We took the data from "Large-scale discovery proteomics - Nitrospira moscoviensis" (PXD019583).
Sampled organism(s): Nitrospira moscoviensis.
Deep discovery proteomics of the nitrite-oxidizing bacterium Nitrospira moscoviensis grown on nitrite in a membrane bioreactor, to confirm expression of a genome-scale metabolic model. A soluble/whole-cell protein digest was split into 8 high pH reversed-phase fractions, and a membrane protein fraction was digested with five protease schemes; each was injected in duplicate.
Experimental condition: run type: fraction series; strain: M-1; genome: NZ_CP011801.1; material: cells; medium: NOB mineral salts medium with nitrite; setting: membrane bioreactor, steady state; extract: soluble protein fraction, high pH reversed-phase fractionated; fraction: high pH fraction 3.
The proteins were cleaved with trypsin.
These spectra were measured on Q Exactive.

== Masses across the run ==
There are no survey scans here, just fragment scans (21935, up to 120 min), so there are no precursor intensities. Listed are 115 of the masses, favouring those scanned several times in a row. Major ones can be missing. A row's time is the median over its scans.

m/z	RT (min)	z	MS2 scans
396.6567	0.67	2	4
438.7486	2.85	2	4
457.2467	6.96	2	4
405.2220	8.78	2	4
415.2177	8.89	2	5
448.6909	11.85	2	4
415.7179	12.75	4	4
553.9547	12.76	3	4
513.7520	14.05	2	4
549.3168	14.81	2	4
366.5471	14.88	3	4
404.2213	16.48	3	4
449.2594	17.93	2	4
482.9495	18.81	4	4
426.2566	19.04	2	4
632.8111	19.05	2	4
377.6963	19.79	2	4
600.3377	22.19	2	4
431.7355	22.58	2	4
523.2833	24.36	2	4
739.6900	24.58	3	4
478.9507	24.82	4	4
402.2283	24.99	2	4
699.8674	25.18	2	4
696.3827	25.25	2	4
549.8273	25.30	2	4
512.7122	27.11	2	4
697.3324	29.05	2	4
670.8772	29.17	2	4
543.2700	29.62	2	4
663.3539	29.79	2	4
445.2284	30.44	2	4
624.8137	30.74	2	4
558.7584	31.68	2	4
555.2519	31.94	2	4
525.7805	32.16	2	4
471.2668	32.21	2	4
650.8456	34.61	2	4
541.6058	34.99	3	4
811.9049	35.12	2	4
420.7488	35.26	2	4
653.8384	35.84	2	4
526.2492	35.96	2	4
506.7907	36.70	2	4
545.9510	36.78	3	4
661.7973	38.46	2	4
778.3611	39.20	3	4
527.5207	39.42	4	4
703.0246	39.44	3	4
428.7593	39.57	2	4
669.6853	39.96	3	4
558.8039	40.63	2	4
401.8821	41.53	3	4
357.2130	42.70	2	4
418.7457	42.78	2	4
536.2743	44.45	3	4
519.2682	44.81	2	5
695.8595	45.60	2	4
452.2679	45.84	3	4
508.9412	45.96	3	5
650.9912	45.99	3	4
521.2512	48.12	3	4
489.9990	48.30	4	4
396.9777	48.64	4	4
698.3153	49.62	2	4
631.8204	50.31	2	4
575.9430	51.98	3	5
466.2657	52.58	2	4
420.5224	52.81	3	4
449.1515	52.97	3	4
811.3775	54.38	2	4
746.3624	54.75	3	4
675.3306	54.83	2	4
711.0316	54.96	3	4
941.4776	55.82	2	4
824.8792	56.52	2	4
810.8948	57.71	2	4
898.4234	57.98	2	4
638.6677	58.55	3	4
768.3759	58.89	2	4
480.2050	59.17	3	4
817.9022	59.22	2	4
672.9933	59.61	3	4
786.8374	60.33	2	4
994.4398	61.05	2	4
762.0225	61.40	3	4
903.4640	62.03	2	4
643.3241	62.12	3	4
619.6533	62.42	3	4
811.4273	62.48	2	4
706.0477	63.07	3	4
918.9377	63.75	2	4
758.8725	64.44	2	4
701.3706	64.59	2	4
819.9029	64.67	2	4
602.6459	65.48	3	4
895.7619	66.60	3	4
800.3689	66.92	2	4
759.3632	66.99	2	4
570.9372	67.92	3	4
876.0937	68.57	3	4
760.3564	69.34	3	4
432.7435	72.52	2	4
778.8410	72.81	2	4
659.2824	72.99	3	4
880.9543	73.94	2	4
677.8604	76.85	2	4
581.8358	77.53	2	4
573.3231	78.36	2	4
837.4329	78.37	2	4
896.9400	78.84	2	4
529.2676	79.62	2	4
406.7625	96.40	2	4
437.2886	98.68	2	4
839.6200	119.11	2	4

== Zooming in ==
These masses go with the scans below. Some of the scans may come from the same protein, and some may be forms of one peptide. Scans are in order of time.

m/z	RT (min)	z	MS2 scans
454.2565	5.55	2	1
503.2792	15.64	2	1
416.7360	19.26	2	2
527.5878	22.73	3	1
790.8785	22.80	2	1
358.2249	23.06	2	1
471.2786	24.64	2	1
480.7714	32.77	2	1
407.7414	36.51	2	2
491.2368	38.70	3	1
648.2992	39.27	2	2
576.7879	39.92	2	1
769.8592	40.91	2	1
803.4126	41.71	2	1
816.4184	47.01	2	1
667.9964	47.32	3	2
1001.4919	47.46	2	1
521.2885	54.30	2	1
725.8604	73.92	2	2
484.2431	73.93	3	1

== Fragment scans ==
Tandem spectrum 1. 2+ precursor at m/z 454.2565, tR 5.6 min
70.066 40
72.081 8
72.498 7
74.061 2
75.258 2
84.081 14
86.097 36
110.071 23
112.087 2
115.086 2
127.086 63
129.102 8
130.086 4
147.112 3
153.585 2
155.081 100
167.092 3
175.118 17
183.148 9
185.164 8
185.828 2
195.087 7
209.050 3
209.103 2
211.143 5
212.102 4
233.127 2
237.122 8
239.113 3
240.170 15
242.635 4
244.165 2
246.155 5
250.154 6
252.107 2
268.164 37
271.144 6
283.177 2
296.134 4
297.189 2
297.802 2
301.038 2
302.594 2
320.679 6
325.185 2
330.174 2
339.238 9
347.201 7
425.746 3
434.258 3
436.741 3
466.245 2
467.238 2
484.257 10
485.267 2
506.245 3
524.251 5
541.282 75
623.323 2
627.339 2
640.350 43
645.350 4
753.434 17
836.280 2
Ion assignments: {"175.118": "y1+", "246.155": "y2+", "347.201": "y3+", "484.257": "y4+", "242.635": "y4++", "541.282": "y5+", "271.144": "y5++", "640.350": "y6+", "320.679": "y6++", "753.434": "y7+", "425.746": "y8++", "155.081": "b2+", "268.164": "b3+", "330.174": "y3-NH3+", "466.245": "y4-H2O+", "467.238": "y4-NH3+", "524.251": "y5-NH3+", "623.323": "y6-NH3+", "250.154": "b3-H2O+", "127.086": "a2+", "240.170": "a3+", "167.092": "internal-GH-CO", "183.148": "internal-PL-CO", "195.087": "internal-GH", "211.143": "internal-PL", "239.113": "internal-HT", "296.134": "internal-GHT", "70.066": "immonium P", "72.081": "immonium V", "74.061": "immonium T", "86.097": "immonium L/I", "110.071": "immonium H", "112.087": "immonium R-NH3"}
Hits:
* GPLVGHTAR, firm, 99%

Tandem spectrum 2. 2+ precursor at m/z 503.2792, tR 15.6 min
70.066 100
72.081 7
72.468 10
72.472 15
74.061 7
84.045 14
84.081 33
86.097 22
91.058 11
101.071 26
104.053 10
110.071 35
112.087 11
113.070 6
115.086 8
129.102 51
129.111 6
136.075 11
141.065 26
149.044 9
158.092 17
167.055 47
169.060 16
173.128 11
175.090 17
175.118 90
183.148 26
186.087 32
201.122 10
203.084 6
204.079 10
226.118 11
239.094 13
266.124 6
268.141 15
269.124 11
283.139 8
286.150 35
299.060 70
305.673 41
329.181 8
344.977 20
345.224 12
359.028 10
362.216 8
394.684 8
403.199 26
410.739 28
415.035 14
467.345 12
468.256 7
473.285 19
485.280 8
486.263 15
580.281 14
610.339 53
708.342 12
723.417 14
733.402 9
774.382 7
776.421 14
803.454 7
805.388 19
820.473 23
Ion assignments: {"175.118": "y1+", "345.224": "y3+", "473.285": "y4+", "610.339": "y5+", "305.673": "y5++", "723.417": "y6+", "362.216": "y6++", "820.473": "y7+", "410.739": "y7++", "186.087": "b2+", "283.139": "b3+", "803.454": "y7-NH3+", "169.060": "b2-NH3+", "158.092": "a2+", "266.124": "internal-HQ", "70.066": "immonium P", "84.045": "immonium Q-NH3", "86.097": "immonium L/I", "101.071": "immonium Q", "110.071": "immonium H", "112.087": "immonium R-NH3"}
Hits:
* ANPLHQGLR, firm, 99%

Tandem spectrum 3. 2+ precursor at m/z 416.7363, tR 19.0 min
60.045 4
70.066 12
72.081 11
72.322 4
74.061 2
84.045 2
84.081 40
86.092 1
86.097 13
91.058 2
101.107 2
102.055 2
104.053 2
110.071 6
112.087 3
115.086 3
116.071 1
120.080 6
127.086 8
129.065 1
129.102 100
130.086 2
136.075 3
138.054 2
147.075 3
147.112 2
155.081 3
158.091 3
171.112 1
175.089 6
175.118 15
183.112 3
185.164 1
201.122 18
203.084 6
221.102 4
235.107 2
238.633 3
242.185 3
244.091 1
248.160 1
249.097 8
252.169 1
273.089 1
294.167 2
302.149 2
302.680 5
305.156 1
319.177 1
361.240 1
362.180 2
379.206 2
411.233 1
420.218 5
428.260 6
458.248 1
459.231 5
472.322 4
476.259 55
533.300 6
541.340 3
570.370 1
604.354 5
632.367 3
Ion assignments: {"175.118": "y1+", "379.206": "y3+", "476.259": "y4+", "238.633": "y4++", "604.354": "y5+", "302.680": "y5++", "158.091": "y1-NH3+", "305.156": "y2-NH3+", "362.180": "y3-NH3+", "458.248": "y4-H2O+", "459.231": "y4-NH3+", "294.167": "y5-NH3++", "201.122": "a2+", "302.149": "internal-PGF", "70.066": "immonium P", "84.081": "immonium K-NH3", "86.097": "immonium L/I", "101.107": "immonium K", "112.087": "immonium R-NH3", "120.080": "immonium F"}
Hits:
* DLKPGFR, fair, 70%
* anything else, speculative, 30%

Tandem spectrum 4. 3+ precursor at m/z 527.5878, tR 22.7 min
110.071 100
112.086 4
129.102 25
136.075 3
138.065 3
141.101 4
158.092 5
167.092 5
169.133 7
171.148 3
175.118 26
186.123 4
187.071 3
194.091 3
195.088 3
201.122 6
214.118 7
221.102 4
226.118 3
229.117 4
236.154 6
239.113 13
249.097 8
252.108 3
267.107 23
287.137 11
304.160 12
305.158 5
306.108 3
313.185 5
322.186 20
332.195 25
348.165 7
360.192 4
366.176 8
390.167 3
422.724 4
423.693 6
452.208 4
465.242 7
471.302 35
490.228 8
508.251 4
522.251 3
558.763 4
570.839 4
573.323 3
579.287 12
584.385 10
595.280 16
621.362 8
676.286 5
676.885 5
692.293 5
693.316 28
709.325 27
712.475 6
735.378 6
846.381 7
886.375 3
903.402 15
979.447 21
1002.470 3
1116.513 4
Ion assignments: {"175.118": "y1+", "322.186": "y2+", "226.118": "y3++", "508.251": "y4+", "595.280": "y5+", "709.325": "y6+", "846.381": "y7+", "423.693": "y7++", "903.402": "y8+", "452.208": "y8++", "1002.470": "y9+", "1116.513": "y10+", "558.763": "y10++", "267.107": "b2+", "366.176": "b3+", "465.242": "b4+", "579.287": "b5+", "735.378": "b7+", "158.092": "y1-NH3+", "305.158": "y2-NH3+", "692.293": "y6-NH3+", "886.375": "y8-NH3+", "249.097": "b2-H2O+", "348.165": "b3-H2O+", "239.113": "a2+", "167.092": "internal-GH-CO", "186.123": "internal-VN-CO", "187.071": "internal-GE", "195.088": "internal-GH", "201.122": "internal-EV-CO", "214.118": "internal-VN", "229.117": "internal-EV", "252.108": "internal-HN", "313.185": "internal-VVN", "110.071": "immonium H", "112.086": "immonium R-NH3"}
Hits:
* HEVVNVGHNSGEFR, firm, 99%

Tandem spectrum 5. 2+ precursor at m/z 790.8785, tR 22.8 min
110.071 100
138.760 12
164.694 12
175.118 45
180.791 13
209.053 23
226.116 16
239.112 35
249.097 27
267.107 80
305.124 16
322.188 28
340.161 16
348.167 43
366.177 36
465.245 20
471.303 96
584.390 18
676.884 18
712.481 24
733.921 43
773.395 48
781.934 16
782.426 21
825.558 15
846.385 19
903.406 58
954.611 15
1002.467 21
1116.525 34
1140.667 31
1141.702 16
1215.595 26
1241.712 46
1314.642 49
Same neutral mass as scan 4, at another charge and at about the same time. The peaks in common include that scan's b3+, b4+, y1+, y2+, y7+, y8+, y9+ and y10+.
Ion assignments: {"175.118": "y1+", "322.188": "y2+", "846.385": "y7+", "903.406": "y8+", "1002.467": "y9+", "1116.525": "y10+", "1215.595": "y11+", "1314.642": "y12+", "267.107": "b2+", "366.177": "b3+", "465.245": "b4+", "249.097": "b2-H2O+", "348.167": "b3-H2O+", "239.112": "a2+", "110.071": "immonium H"}
Hits:
* HEVVNVGHNSGEFR, firm, 99%
Probable second peptide in the scan: NPQTGEEIKIPAKR (2+, m/z 790.94): b3+ 340.161, y4+ 471.303, y5+ 584.390, y6+ 712.481, y8+ 954.611, y10+ 1140.667, y11+ 1241.712

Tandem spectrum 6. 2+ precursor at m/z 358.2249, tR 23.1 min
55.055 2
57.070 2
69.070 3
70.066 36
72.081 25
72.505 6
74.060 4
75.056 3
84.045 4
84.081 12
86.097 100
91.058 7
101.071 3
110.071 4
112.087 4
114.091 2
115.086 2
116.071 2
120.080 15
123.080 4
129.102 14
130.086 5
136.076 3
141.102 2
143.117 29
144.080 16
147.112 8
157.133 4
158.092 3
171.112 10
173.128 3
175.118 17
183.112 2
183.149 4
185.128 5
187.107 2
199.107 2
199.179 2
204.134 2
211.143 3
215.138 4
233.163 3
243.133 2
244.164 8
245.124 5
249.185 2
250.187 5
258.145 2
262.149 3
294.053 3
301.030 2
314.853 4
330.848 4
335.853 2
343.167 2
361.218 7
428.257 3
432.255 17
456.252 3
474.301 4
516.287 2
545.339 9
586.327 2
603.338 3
Ion assignments: {"175.118": "y1+", "262.149": "y2+", "361.218": "y3+", "432.255": "y4+", "545.339": "y5+", "171.112": "b2+", "158.092": "y1-NH3+", "245.124": "y2-NH3+", "143.117": "a2+", "157.133": "internal-IA-CO", "185.128": "internal-IA", "187.107": "internal-VS", "258.145": "internal-AVS", "72.081": "immonium V", "86.097": "immonium L/I", "112.087": "immonium R-NH3"}
Hits:
* GIIAVSR, good, 95%

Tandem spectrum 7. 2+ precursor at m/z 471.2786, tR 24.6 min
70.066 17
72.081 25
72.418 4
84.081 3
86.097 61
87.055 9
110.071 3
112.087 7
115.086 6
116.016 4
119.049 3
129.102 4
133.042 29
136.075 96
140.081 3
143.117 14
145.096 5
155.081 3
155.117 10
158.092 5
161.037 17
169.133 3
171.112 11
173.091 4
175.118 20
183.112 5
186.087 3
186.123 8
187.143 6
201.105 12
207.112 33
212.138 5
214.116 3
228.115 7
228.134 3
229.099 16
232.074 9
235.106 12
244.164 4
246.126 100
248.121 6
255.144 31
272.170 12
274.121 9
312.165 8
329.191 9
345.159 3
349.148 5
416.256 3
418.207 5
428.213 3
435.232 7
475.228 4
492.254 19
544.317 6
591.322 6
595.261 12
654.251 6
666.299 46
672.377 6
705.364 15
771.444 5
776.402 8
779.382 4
Ion assignments: {"175.118": "y1+", "416.256": "y4+", "544.317": "y5+", "672.377": "y6+", "771.444": "y7+", "171.112": "b2+", "158.092": "y1-NH3+", "143.117": "a2+", "72.081": "immonium V", "86.097": "immonium L/I", "112.087": "immonium R-NH3"}
Hits:
* AVVQQLAGR, firm, 99%

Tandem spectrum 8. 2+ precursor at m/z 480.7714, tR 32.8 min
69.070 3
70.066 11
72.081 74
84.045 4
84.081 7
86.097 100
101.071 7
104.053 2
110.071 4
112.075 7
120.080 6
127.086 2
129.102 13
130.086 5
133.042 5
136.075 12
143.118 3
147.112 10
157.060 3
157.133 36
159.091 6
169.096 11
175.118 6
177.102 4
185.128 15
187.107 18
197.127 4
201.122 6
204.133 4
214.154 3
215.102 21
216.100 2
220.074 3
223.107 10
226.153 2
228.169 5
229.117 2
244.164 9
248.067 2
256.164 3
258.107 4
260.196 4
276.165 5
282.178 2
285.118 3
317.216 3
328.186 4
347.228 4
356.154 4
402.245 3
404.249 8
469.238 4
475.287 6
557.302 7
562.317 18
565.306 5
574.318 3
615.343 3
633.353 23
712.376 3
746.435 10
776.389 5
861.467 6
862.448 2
Ion assignments: {"147.112": "y1+", "260.196": "y2+", "347.228": "y3+", "404.249": "y4+", "475.287": "y5+", "562.317": "y6+", "633.353": "y7+", "746.435": "y8+", "861.467": "y9+", "215.102": "b2+", "328.186": "b3+", "129.102": "y1-H2O+", "130.086": "y1-NH3+", "615.343": "y7-H2O+", "187.107": "a2+", "157.133": "internal-IA-CO", "185.128": "internal-IA", "201.122": "internal-SI", "229.117": "internal-DI", "72.081": "immonium V", "84.081": "immonium K-NH3", "86.097": "immonium L/I"}
Hits:
* VDIASAGSIK, firm, 99%

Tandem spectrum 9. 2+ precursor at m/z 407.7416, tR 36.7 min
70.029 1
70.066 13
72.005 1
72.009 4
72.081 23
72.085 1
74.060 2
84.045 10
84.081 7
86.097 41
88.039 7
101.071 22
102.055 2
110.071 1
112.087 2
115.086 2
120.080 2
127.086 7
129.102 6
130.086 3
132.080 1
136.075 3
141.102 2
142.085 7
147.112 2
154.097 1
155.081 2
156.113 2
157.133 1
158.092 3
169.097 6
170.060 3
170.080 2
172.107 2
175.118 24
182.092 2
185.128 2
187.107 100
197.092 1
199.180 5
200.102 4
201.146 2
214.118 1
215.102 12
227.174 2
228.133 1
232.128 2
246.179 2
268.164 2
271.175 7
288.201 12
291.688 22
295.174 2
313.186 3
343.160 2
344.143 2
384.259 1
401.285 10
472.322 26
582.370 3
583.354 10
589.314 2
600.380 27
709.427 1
Ion assignments: {"175.118": "y1+", "288.201": "y2+", "401.285": "y3+", "472.322": "y4+", "600.380": "y5+", "215.102": "b2+", "343.160": "b3+", "158.092": "y1-NH3+", "271.175": "y2-NH3+", "384.259": "y3-NH3+", "583.354": "y5-NH3+", "197.092": "b2-H2O+", "88.039": "a1+", "187.107": "a2+", "157.133": "internal-AI-CO", "172.107": "internal-QA-CO", "185.128": "internal-AI", "199.180": "internal-IL-CO", "200.102": "internal-QA", "227.174": "internal-IL", "228.133": "internal-VQ", "313.186": "internal-QAI", "72.081": "immonium V", "84.045": "immonium Q-NH3", "86.097": "immonium L/I", "101.071": "immonium Q", "112.087": "immonium R-NH3"}
Hits:
* DVQAILR, firm, 99%

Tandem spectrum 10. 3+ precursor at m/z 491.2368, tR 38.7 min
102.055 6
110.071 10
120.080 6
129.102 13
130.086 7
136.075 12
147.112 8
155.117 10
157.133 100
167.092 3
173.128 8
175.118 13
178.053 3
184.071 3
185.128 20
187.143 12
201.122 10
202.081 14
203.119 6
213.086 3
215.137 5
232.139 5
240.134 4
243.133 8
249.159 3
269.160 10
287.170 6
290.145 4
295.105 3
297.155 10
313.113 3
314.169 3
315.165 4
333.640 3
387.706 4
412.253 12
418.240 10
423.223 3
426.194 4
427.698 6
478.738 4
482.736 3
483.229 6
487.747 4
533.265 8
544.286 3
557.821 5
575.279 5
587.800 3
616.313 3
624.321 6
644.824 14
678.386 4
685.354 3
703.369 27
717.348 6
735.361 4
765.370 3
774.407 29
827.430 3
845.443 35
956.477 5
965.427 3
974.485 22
Ion assignments: -
Hits: no peptide assigned
Several fragments fit a peptide of similar m/z: ALGGSLEAAGIDRDK (3+, m/z 491.59): y1+ 147.112, b2+ 185.128, y3+ 418.240, y4+ 533.265, y6+ 703.369, y7+ 774.407, b10+ 827.430, y8+ 845.443, y9+ 974.485

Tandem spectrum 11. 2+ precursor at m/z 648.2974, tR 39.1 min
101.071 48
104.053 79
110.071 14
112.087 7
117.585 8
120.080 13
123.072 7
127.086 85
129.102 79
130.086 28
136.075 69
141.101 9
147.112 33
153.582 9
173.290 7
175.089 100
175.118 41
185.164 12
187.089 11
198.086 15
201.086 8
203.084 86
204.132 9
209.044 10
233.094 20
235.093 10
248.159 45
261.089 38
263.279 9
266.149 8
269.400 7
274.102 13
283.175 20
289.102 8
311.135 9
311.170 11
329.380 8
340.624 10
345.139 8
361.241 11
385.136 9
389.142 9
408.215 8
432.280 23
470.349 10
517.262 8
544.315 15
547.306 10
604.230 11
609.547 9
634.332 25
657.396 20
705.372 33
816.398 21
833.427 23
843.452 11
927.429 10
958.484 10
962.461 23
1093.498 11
Ion assignments: {"147.112": "y1+", "248.159": "y2+", "361.241": "y3+", "432.280": "y4+", "547.306": "y5+", "634.332": "y6+", "705.372": "y7+", "833.427": "y8+", "962.461": "y9+", "1093.498": "y10+", "203.084": "b2+", "129.102": "y1-H2O+", "130.086": "y1-NH3+", "816.398": "y8-NH3+", "408.215": "y8-H2O++", "175.089": "a2+", "233.094": "internal-ME-CO", "261.089": "internal-ME", "274.102": "internal-ASD", "345.139": "internal-ASDA", "101.071": "immonium Q", "104.053": "immonium M"}
Hits:
* AMMEQASDAITK, firm, 99%

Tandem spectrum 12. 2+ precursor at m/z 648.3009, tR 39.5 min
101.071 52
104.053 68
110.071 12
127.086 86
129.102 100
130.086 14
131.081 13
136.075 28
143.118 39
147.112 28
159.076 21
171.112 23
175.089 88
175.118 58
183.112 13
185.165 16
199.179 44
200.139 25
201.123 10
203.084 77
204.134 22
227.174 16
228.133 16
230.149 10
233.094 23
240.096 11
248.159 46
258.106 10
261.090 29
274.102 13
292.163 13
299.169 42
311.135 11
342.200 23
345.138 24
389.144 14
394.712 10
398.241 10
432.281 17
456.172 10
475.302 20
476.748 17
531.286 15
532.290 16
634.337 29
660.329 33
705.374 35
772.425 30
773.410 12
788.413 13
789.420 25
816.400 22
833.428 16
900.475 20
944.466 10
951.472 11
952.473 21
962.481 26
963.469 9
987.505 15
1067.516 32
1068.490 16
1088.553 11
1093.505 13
The same precursor as scan 11 and at about the same time. Shared peaks include that scan's y1+, y2+, y4+, y6+, y7+, y8+, y9+ and y10+.
Ion assignments: {"147.112": "y1+", "248.159": "y2+", "432.281": "y4+", "634.337": "y6+", "705.374": "y7+", "833.428": "y8+", "962.481": "y9+", "1093.505": "y10+", "203.084": "b2+", "129.102": "y1-H2O+", "130.086": "y1-NH3+", "230.149": "y2-H2O+", "816.400": "y8-NH3+", "944.466": "y9-H2O+", "175.089": "a2+", "274.102": "internal-ASD", "345.138": "internal-ASDA", "389.144": "internal-MEQ", "101.071": "immonium Q", "104.053": "immonium M"}
Hits:
* AMMEQASDAITK, firm, 99%

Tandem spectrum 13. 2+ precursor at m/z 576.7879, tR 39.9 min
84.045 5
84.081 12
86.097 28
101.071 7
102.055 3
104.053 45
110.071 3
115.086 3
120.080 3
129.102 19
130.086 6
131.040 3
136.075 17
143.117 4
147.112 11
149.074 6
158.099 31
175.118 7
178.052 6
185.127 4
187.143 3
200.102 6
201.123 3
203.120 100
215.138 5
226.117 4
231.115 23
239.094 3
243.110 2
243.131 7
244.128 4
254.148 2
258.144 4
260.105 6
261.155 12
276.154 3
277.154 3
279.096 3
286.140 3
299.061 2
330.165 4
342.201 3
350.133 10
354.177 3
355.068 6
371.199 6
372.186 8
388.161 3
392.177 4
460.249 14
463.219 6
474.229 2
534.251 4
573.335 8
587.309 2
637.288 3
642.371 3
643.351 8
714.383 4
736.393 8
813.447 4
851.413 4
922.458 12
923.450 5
Ion assignments: {"147.112": "y1+", "261.155": "y2+", "460.249": "y4+", "573.335": "y5+", "736.393": "y6+", "851.413": "y7+", "922.458": "y8+", "231.115": "b2+", "129.102": "y1-H2O+", "130.086": "y1-NH3+", "244.128": "y2-NH3+", "371.199": "y3-H2O+", "372.186": "y3-NH3+", "203.120": "a2+", "185.127": "internal-LA", "200.102": "internal-AQ", "243.110": "internal-QN", "277.154": "internal-YL", "279.096": "internal-DY", "286.140": "internal-VAD", "350.133": "internal-ADY", "392.177": "internal-DYL", "463.219": "internal-ADYL", "84.045": "immonium Q-NH3", "84.081": "immonium K-NH3", "86.097": "immonium L/I", "101.071": "immonium Q", "104.053": "immonium M", "136.075": "immonium Y"}
Hits:
* MVADYLAQNK, firm, 99%

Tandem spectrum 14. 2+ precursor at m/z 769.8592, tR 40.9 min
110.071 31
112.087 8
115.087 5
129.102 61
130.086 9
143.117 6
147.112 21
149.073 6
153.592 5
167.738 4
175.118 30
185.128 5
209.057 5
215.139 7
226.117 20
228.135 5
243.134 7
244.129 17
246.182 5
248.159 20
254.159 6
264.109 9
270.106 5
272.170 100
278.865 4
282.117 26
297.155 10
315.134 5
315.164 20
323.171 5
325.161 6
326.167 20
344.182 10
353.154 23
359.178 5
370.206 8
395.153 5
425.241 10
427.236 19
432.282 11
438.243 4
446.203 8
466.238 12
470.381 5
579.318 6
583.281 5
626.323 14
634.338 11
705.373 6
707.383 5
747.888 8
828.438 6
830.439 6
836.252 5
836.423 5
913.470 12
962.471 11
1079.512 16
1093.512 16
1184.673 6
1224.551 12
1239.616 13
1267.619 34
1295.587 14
Compared with scan 12, this peptide measures about 243.12 Da heavier. The peaks in common include scan 12's y1+, y2+, y4+, y6+, y7+, y9+ and y10+. Shifted by that mass: scan 12's b2+ to 446.203 (b4+ here).
Ion assignments: {"147.112": "y1+", "248.159": "y2+", "432.282": "y4+", "634.338": "y6+", "705.373": "y7+", "962.471": "y9+", "1093.512": "y10+", "1224.551": "y11+", "1295.587": "y12+", "244.129": "b2+", "315.164": "b3+", "446.203": "b4+", "129.102": "y1-H2O+", "130.086": "y1-NH3+", "344.182": "y7-H2O++", "226.117": "b2-H2O+", "297.155": "b3-H2O+"}
Hits:
* DKAMMEQASDAITK, firm, 99%

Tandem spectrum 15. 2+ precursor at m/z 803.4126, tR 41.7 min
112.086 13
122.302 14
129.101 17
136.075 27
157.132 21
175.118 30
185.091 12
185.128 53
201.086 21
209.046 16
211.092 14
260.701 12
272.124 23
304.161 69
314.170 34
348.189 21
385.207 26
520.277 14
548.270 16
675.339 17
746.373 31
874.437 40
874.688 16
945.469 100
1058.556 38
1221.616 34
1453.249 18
Ion assignments: {"175.118": "y1+", "304.161": "y2+", "675.339": "y6+", "746.373": "y7+", "874.437": "y8+", "945.469": "y9+", "1058.556": "y10+", "1221.616": "y11+", "185.128": "b2+", "314.170": "b3+", "385.207": "b4+", "548.270": "b5+", "157.132": "a2+", "520.277": "a5+", "201.086": "internal-AE", "272.124": "internal-AEA", "348.189": "internal-AYL", "112.086": "immonium R-NH3", "136.075": "immonium Y"}
Hits:
* LAEAYLAQAAGKDER, firm, 99%

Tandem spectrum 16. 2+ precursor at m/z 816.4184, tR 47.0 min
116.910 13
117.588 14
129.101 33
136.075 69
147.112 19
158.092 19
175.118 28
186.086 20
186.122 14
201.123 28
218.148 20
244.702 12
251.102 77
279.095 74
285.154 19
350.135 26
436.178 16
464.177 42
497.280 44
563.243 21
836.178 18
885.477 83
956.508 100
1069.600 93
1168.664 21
Ion assignments: {"147.112": "y1+", "218.148": "y2+", "885.477": "y8+", "956.508": "y9+", "1069.600": "y10+", "1168.664": "y11+", "279.095": "b2+", "350.135": "b3+", "464.177": "b4+", "563.243": "b5+", "129.101": "y1-H2O+", "201.123": "y2-NH3+", "251.102": "a2+", "436.178": "a4+", "158.092": "internal-AN-CO", "186.086": "internal-AN", "285.154": "internal-ANV", "136.075": "immonium Y"}
Hits:
* DYANVIAPVRADEAK, firm, 99%

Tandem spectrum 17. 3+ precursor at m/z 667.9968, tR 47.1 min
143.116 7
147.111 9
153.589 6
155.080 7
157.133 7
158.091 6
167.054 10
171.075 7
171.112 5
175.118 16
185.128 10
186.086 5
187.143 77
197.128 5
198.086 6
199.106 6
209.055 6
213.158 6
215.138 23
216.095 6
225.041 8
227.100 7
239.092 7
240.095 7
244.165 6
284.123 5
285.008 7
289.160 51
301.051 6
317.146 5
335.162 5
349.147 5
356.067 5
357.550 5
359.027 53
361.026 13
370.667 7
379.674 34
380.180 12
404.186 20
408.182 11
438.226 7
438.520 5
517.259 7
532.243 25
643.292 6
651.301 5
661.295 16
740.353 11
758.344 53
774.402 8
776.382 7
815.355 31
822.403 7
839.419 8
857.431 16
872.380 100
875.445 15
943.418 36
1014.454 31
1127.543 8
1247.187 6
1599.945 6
Ion assignments: {"175.118": "y1+", "289.160": "y3+", "404.186": "y4+", "532.243": "y5+", "661.295": "y6+", "758.344": "y7+", "379.674": "y7++", "815.355": "y8+", "408.182": "y8++", "872.380": "y9+", "943.418": "y10+", "1014.454": "y11+", "1127.543": "y12+", "215.138": "b2+", "776.382": "b8+", "875.445": "b9+", "158.091": "y1-NH3+", "370.667": "y7-H2O++", "197.128": "b2-H2O+", "857.431": "b9-H2O+", "187.143": "a2+", "143.116": "internal-AV-CO", "155.080": "internal-GP", "157.133": "internal-LA-CO", "171.112": "internal-AV", "185.128": "internal-LA", "186.086": "internal-AGG", "198.086": "internal-QS-H2O", "199.106": "internal-PE-CO", "213.158": "internal-VL", "216.095": "internal-QS", "227.100": "internal-PE", "284.123": "internal-GPE", "317.146": "internal-STQ"}
Hits:
* TLSTQSSAVLAAGGPEQDGGR, firm, 99%

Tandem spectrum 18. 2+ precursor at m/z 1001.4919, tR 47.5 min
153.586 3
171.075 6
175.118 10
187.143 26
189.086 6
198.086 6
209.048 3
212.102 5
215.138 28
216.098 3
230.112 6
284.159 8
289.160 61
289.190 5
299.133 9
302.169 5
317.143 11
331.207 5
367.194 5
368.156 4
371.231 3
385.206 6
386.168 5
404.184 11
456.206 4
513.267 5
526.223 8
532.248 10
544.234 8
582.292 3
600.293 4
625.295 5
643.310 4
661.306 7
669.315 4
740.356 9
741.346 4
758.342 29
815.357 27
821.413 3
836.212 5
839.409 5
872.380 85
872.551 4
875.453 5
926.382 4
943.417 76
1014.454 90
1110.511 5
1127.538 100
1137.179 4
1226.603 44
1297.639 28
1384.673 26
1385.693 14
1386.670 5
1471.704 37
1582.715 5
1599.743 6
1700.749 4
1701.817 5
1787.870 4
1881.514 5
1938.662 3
Same neutral mass as scan 17, at another charge and at about the same time. The peaks in common include scan 17's y4+, y5+, y7+, y8+, y9+, y10+, y11+ and y12+.
Ion assignments: {"175.118": "y1+", "289.160": "y3+", "404.184": "y4+", "532.248": "y5+", "758.342": "y7+", "815.357": "y8+", "872.380": "y9+", "943.417": "y10+", "1014.454": "y11+", "1127.538": "y12+", "1226.603": "y13+", "1297.639": "y14+", "1384.673": "y15+", "1471.704": "y16+", "215.138": "b2+", "302.169": "b3+", "926.382": "y10-NH3+", "1110.511": "y12-NH3+", "284.159": "b3-H2O+", "385.206": "b4-H2O+", "513.267": "b5-H2O+", "600.293": "b6-H2O+", "187.143": "a2+", "171.075": "internal-ST-H2O", "189.086": "internal-ST", "198.086": "internal-QS-H2O", "212.102": "internal-GGP", "216.098": "internal-QS", "230.112": "internal-TQ", "299.133": "internal-STQ-H2O", "317.143": "internal-STQ"}
Hits:
* TLSTQSSAVLAAGGPEQDGGR, firm, 99%

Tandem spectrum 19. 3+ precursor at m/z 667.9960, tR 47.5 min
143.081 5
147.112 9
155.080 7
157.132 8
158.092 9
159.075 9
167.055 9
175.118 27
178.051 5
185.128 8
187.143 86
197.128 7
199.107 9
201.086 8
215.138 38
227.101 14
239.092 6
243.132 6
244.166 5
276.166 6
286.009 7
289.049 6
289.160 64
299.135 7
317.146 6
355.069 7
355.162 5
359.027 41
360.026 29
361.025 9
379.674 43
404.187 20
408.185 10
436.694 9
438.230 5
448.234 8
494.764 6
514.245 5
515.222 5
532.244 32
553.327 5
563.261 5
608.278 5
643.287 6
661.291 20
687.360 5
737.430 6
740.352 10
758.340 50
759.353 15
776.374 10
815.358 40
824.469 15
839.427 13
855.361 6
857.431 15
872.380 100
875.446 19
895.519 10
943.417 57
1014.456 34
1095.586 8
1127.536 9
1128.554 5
The same precursor as scan 17 and at about the same time. Shared peaks include scan 17's y7+, y7++, y8+, y8++, y9+, y10+, y11+ and y12+.
Ion assignments: {"175.118": "y1+", "289.160": "y3+", "404.187": "y4+", "532.244": "y5+", "661.291": "y6+", "758.340": "y7+", "379.674": "y7++", "815.358": "y8+", "408.185": "y8++", "872.380": "y9+", "436.694": "y9++", "943.417": "y10+", "1014.456": "y11+", "1127.536": "y12+", "215.138": "b2+", "776.374": "b8+", "875.446": "b9+", "158.092": "y1-NH3+", "515.222": "y5-NH3+", "855.361": "y9-NH3+", "197.128": "b2-H2O+", "514.245": "b5-NH3+", "759.353": "b8-NH3+", "857.431": "b9-H2O+", "187.143": "a2+", "143.081": "internal-AA", "155.080": "internal-GP", "157.132": "internal-LA-CO", "159.075": "internal-SA", "185.128": "internal-LA", "199.107": "internal-PE-CO", "227.101": "internal-PE", "299.135": "internal-STQ-H2O", "317.146": "internal-STQ", "355.162": "internal-PEQ"}
Hits:
* TLSTQSSAVLAAGGPEQDGGR, firm, 99%

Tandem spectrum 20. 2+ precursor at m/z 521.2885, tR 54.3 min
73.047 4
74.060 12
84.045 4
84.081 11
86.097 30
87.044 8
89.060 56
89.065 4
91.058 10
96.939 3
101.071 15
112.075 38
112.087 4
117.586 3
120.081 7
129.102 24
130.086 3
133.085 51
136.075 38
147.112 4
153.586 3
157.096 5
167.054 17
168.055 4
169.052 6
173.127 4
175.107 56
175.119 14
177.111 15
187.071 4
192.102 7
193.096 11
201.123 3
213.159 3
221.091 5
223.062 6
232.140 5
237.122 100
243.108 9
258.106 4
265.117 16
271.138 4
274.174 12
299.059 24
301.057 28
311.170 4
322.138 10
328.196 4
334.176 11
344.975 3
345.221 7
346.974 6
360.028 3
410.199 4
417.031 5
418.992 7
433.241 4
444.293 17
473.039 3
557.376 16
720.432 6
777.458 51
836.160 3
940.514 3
Ion assignments: {"175.119": "y1+", "232.140": "y2+", "345.221": "y3+", "444.293": "y4+", "557.376": "y5+", "720.432": "y6+", "777.458": "y7+", "940.514": "y8+", "265.117": "b2+", "322.138": "b3+", "328.196": "y3-NH3+", "74.060": "a1+", "237.122": "a2+", "334.176": "internal-GYL", "433.241": "internal-GYLV", "86.097": "immonium L/I", "112.087": "immonium R-NH3", "136.075": "immonium Y"}
Hits:
* TYGYLVIGR, firm, 99%

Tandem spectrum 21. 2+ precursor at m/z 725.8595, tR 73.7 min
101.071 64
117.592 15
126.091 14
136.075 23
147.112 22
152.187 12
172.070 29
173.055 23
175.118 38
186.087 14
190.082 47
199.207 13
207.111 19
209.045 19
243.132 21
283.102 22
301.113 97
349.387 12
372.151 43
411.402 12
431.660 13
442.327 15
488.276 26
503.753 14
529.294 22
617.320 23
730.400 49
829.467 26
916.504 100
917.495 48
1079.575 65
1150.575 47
Ion assignments: {"175.118": "y1+", "488.276": "y4+", "617.320": "y5+", "730.400": "y6+", "829.467": "y7+", "916.504": "y8+", "1079.575": "y9+", "173.055": "b2+", "301.113": "b3+", "372.151": "b4+", "283.102": "b3-H2O+", "186.087": "internal-GQ", "243.132": "internal-LE", "101.071": "immonium Q", "136.075": "immonium Y"}
Hits:
* DGQAYSVLELAER, firm, 99%

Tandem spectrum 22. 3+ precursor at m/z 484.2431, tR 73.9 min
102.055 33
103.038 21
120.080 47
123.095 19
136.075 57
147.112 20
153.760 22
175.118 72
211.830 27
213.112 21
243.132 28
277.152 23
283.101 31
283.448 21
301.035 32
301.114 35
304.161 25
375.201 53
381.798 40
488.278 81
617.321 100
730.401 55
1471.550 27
Same neutral mass as scan 21, in a different charge state and at about the same time. The peaks in common include scan 21's b3+, y1+, y4+, y5+ and y6+.
Ion assignments: {"175.118": "y1+", "304.161": "y2+", "375.201": "y3+", "488.278": "y4+", "617.321": "y5+", "730.401": "y6+", "301.114": "b3+", "283.101": "b3-H2O+", "243.132": "internal-LE", "102.055": "immonium E", "136.075": "immonium Y"}
Hits:
* DGQAYSVLELAER, firm, 99%

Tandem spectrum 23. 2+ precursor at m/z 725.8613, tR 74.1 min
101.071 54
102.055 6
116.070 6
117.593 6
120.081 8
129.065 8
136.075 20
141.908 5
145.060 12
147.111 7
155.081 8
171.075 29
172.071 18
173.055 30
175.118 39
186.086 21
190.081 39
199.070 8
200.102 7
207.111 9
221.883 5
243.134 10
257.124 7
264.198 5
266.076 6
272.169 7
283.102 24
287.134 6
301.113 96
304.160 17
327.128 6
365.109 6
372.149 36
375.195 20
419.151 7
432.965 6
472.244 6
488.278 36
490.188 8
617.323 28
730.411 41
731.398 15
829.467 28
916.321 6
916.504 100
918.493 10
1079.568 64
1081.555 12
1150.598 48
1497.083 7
The same neutral mass as scan 22, in a different charge state and at about the same time. Recurring here: that scan's b3+, y1+, y2+, y3+, y4+, y5+ and y6+.
Ion assignments: {"175.118": "y1+", "304.160": "y2+", "375.195": "y3+", "488.278": "y4+", "617.323": "y5+", "730.411": "y6+", "829.467": "y7+", "916.504": "y8+", "1079.568": "y9+", "1150.598": "y10+", "173.055": "b2+", "301.113": "b3+", "372.149": "b4+", "287.134": "y2-NH3+", "283.102": "b3-H2O+", "145.060": "a2+", "186.086": "internal-GQ", "200.102": "internal-QA", "243.134": "internal-LE", "257.124": "internal-GQA", "101.071": "immonium Q", "102.055": "immonium E", "136.075": "immonium Y"}
Hits:
* DGQAYSVLELAER, firm, 99%

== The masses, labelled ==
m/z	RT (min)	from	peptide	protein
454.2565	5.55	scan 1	GPLVGHTAR	histidine kinase (A0A0K2G7U8)
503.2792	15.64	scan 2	ANPLHQGLR	Putative Glutathione transferase FosA (A0A0K2GJ72)
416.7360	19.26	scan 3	DLKPGFR (uncertain)	histidine kinase (A0A0K2G7U8), if the peptide is right
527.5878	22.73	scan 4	HEVVNVGHNSGEFR	Aklaviketone reductase (A0A0K2GCI7)
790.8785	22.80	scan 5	HEVVNVGHNSGEFR	Aklaviketone reductase (A0A0K2GCI7)
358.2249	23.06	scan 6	GIIAVSR	Putative Inositol-phosphate phosphatase (A0A0K2GJQ6)
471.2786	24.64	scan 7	AVVQQLAGR	Aklaviketone reductase (A0A0K2GCI7)
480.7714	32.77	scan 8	VDIASAGSIK	Aklaviketone reductase (A0A0K2GCI7)
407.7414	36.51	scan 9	DVQAILR	histidine kinase (A0A0K2G7U8)
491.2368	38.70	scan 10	unassigned	-
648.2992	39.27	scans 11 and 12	AMMEQASDAITK	histidine kinase (A0A0K2G7U8)
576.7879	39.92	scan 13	MVADYLAQNK	2-oxoadipate dioxygenase/decarboxylase (A0A0K2GIL1)
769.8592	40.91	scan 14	DKAMMEQASDAITK	histidine kinase (A0A0K2G7U8)
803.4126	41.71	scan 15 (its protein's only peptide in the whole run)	LAEAYLAQAAGKDER	Uncharacterized protein (A0A0K2GD21) (rests on one peptide)
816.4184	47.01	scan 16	DYANVIAPVRADEAK	histidine kinase (A0A0K2G7U8)
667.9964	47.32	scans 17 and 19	TLSTQSSAVLAAGGPEQDGGR	histidine kinase (A0A0K2G7U8)
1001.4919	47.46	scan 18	TLSTQSSAVLAAGGPEQDGGR	histidine kinase (A0A0K2G7U8)
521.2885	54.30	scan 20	TYGYLVIGR	histidine kinase (A0A0K2G7U8)
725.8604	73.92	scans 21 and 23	DGQAYSVLELAER	2-oxoadipate dioxygenase/decarboxylase (A0A0K2GIL1)
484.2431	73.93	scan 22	DGQAYSVLELAER	2-oxoadipate dioxygenase/decarboxylase (A0A0K2GIL1)

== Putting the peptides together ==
- Scans 1, 9, 11, 12, 14, 16, 17, 18, 19 and 20: 7 peptides of histidine kinase (NITMOv2_0569, A0A0K2G7U8). These scans cover residues 63-71, 77-104, 129-137, 147-160 and 489-503 of its 627 residues. Scan 3 may belong here too.
- Scans 4, 5, 7 and 8: 3 peptides of Aklaviketone reductase (NITMOv2_2254, A0A0K2GCI7). These scans cover residues 15-47 of its 200 residues.
- Scans 13, 21, 22 and 23: 2 peptides of 2-oxoadipate dioxygenase/decarboxylase (NITMOv2_4410, A0A0K2GIL1). These scans cover residues 14-23 and 164-176 of its 198 residues.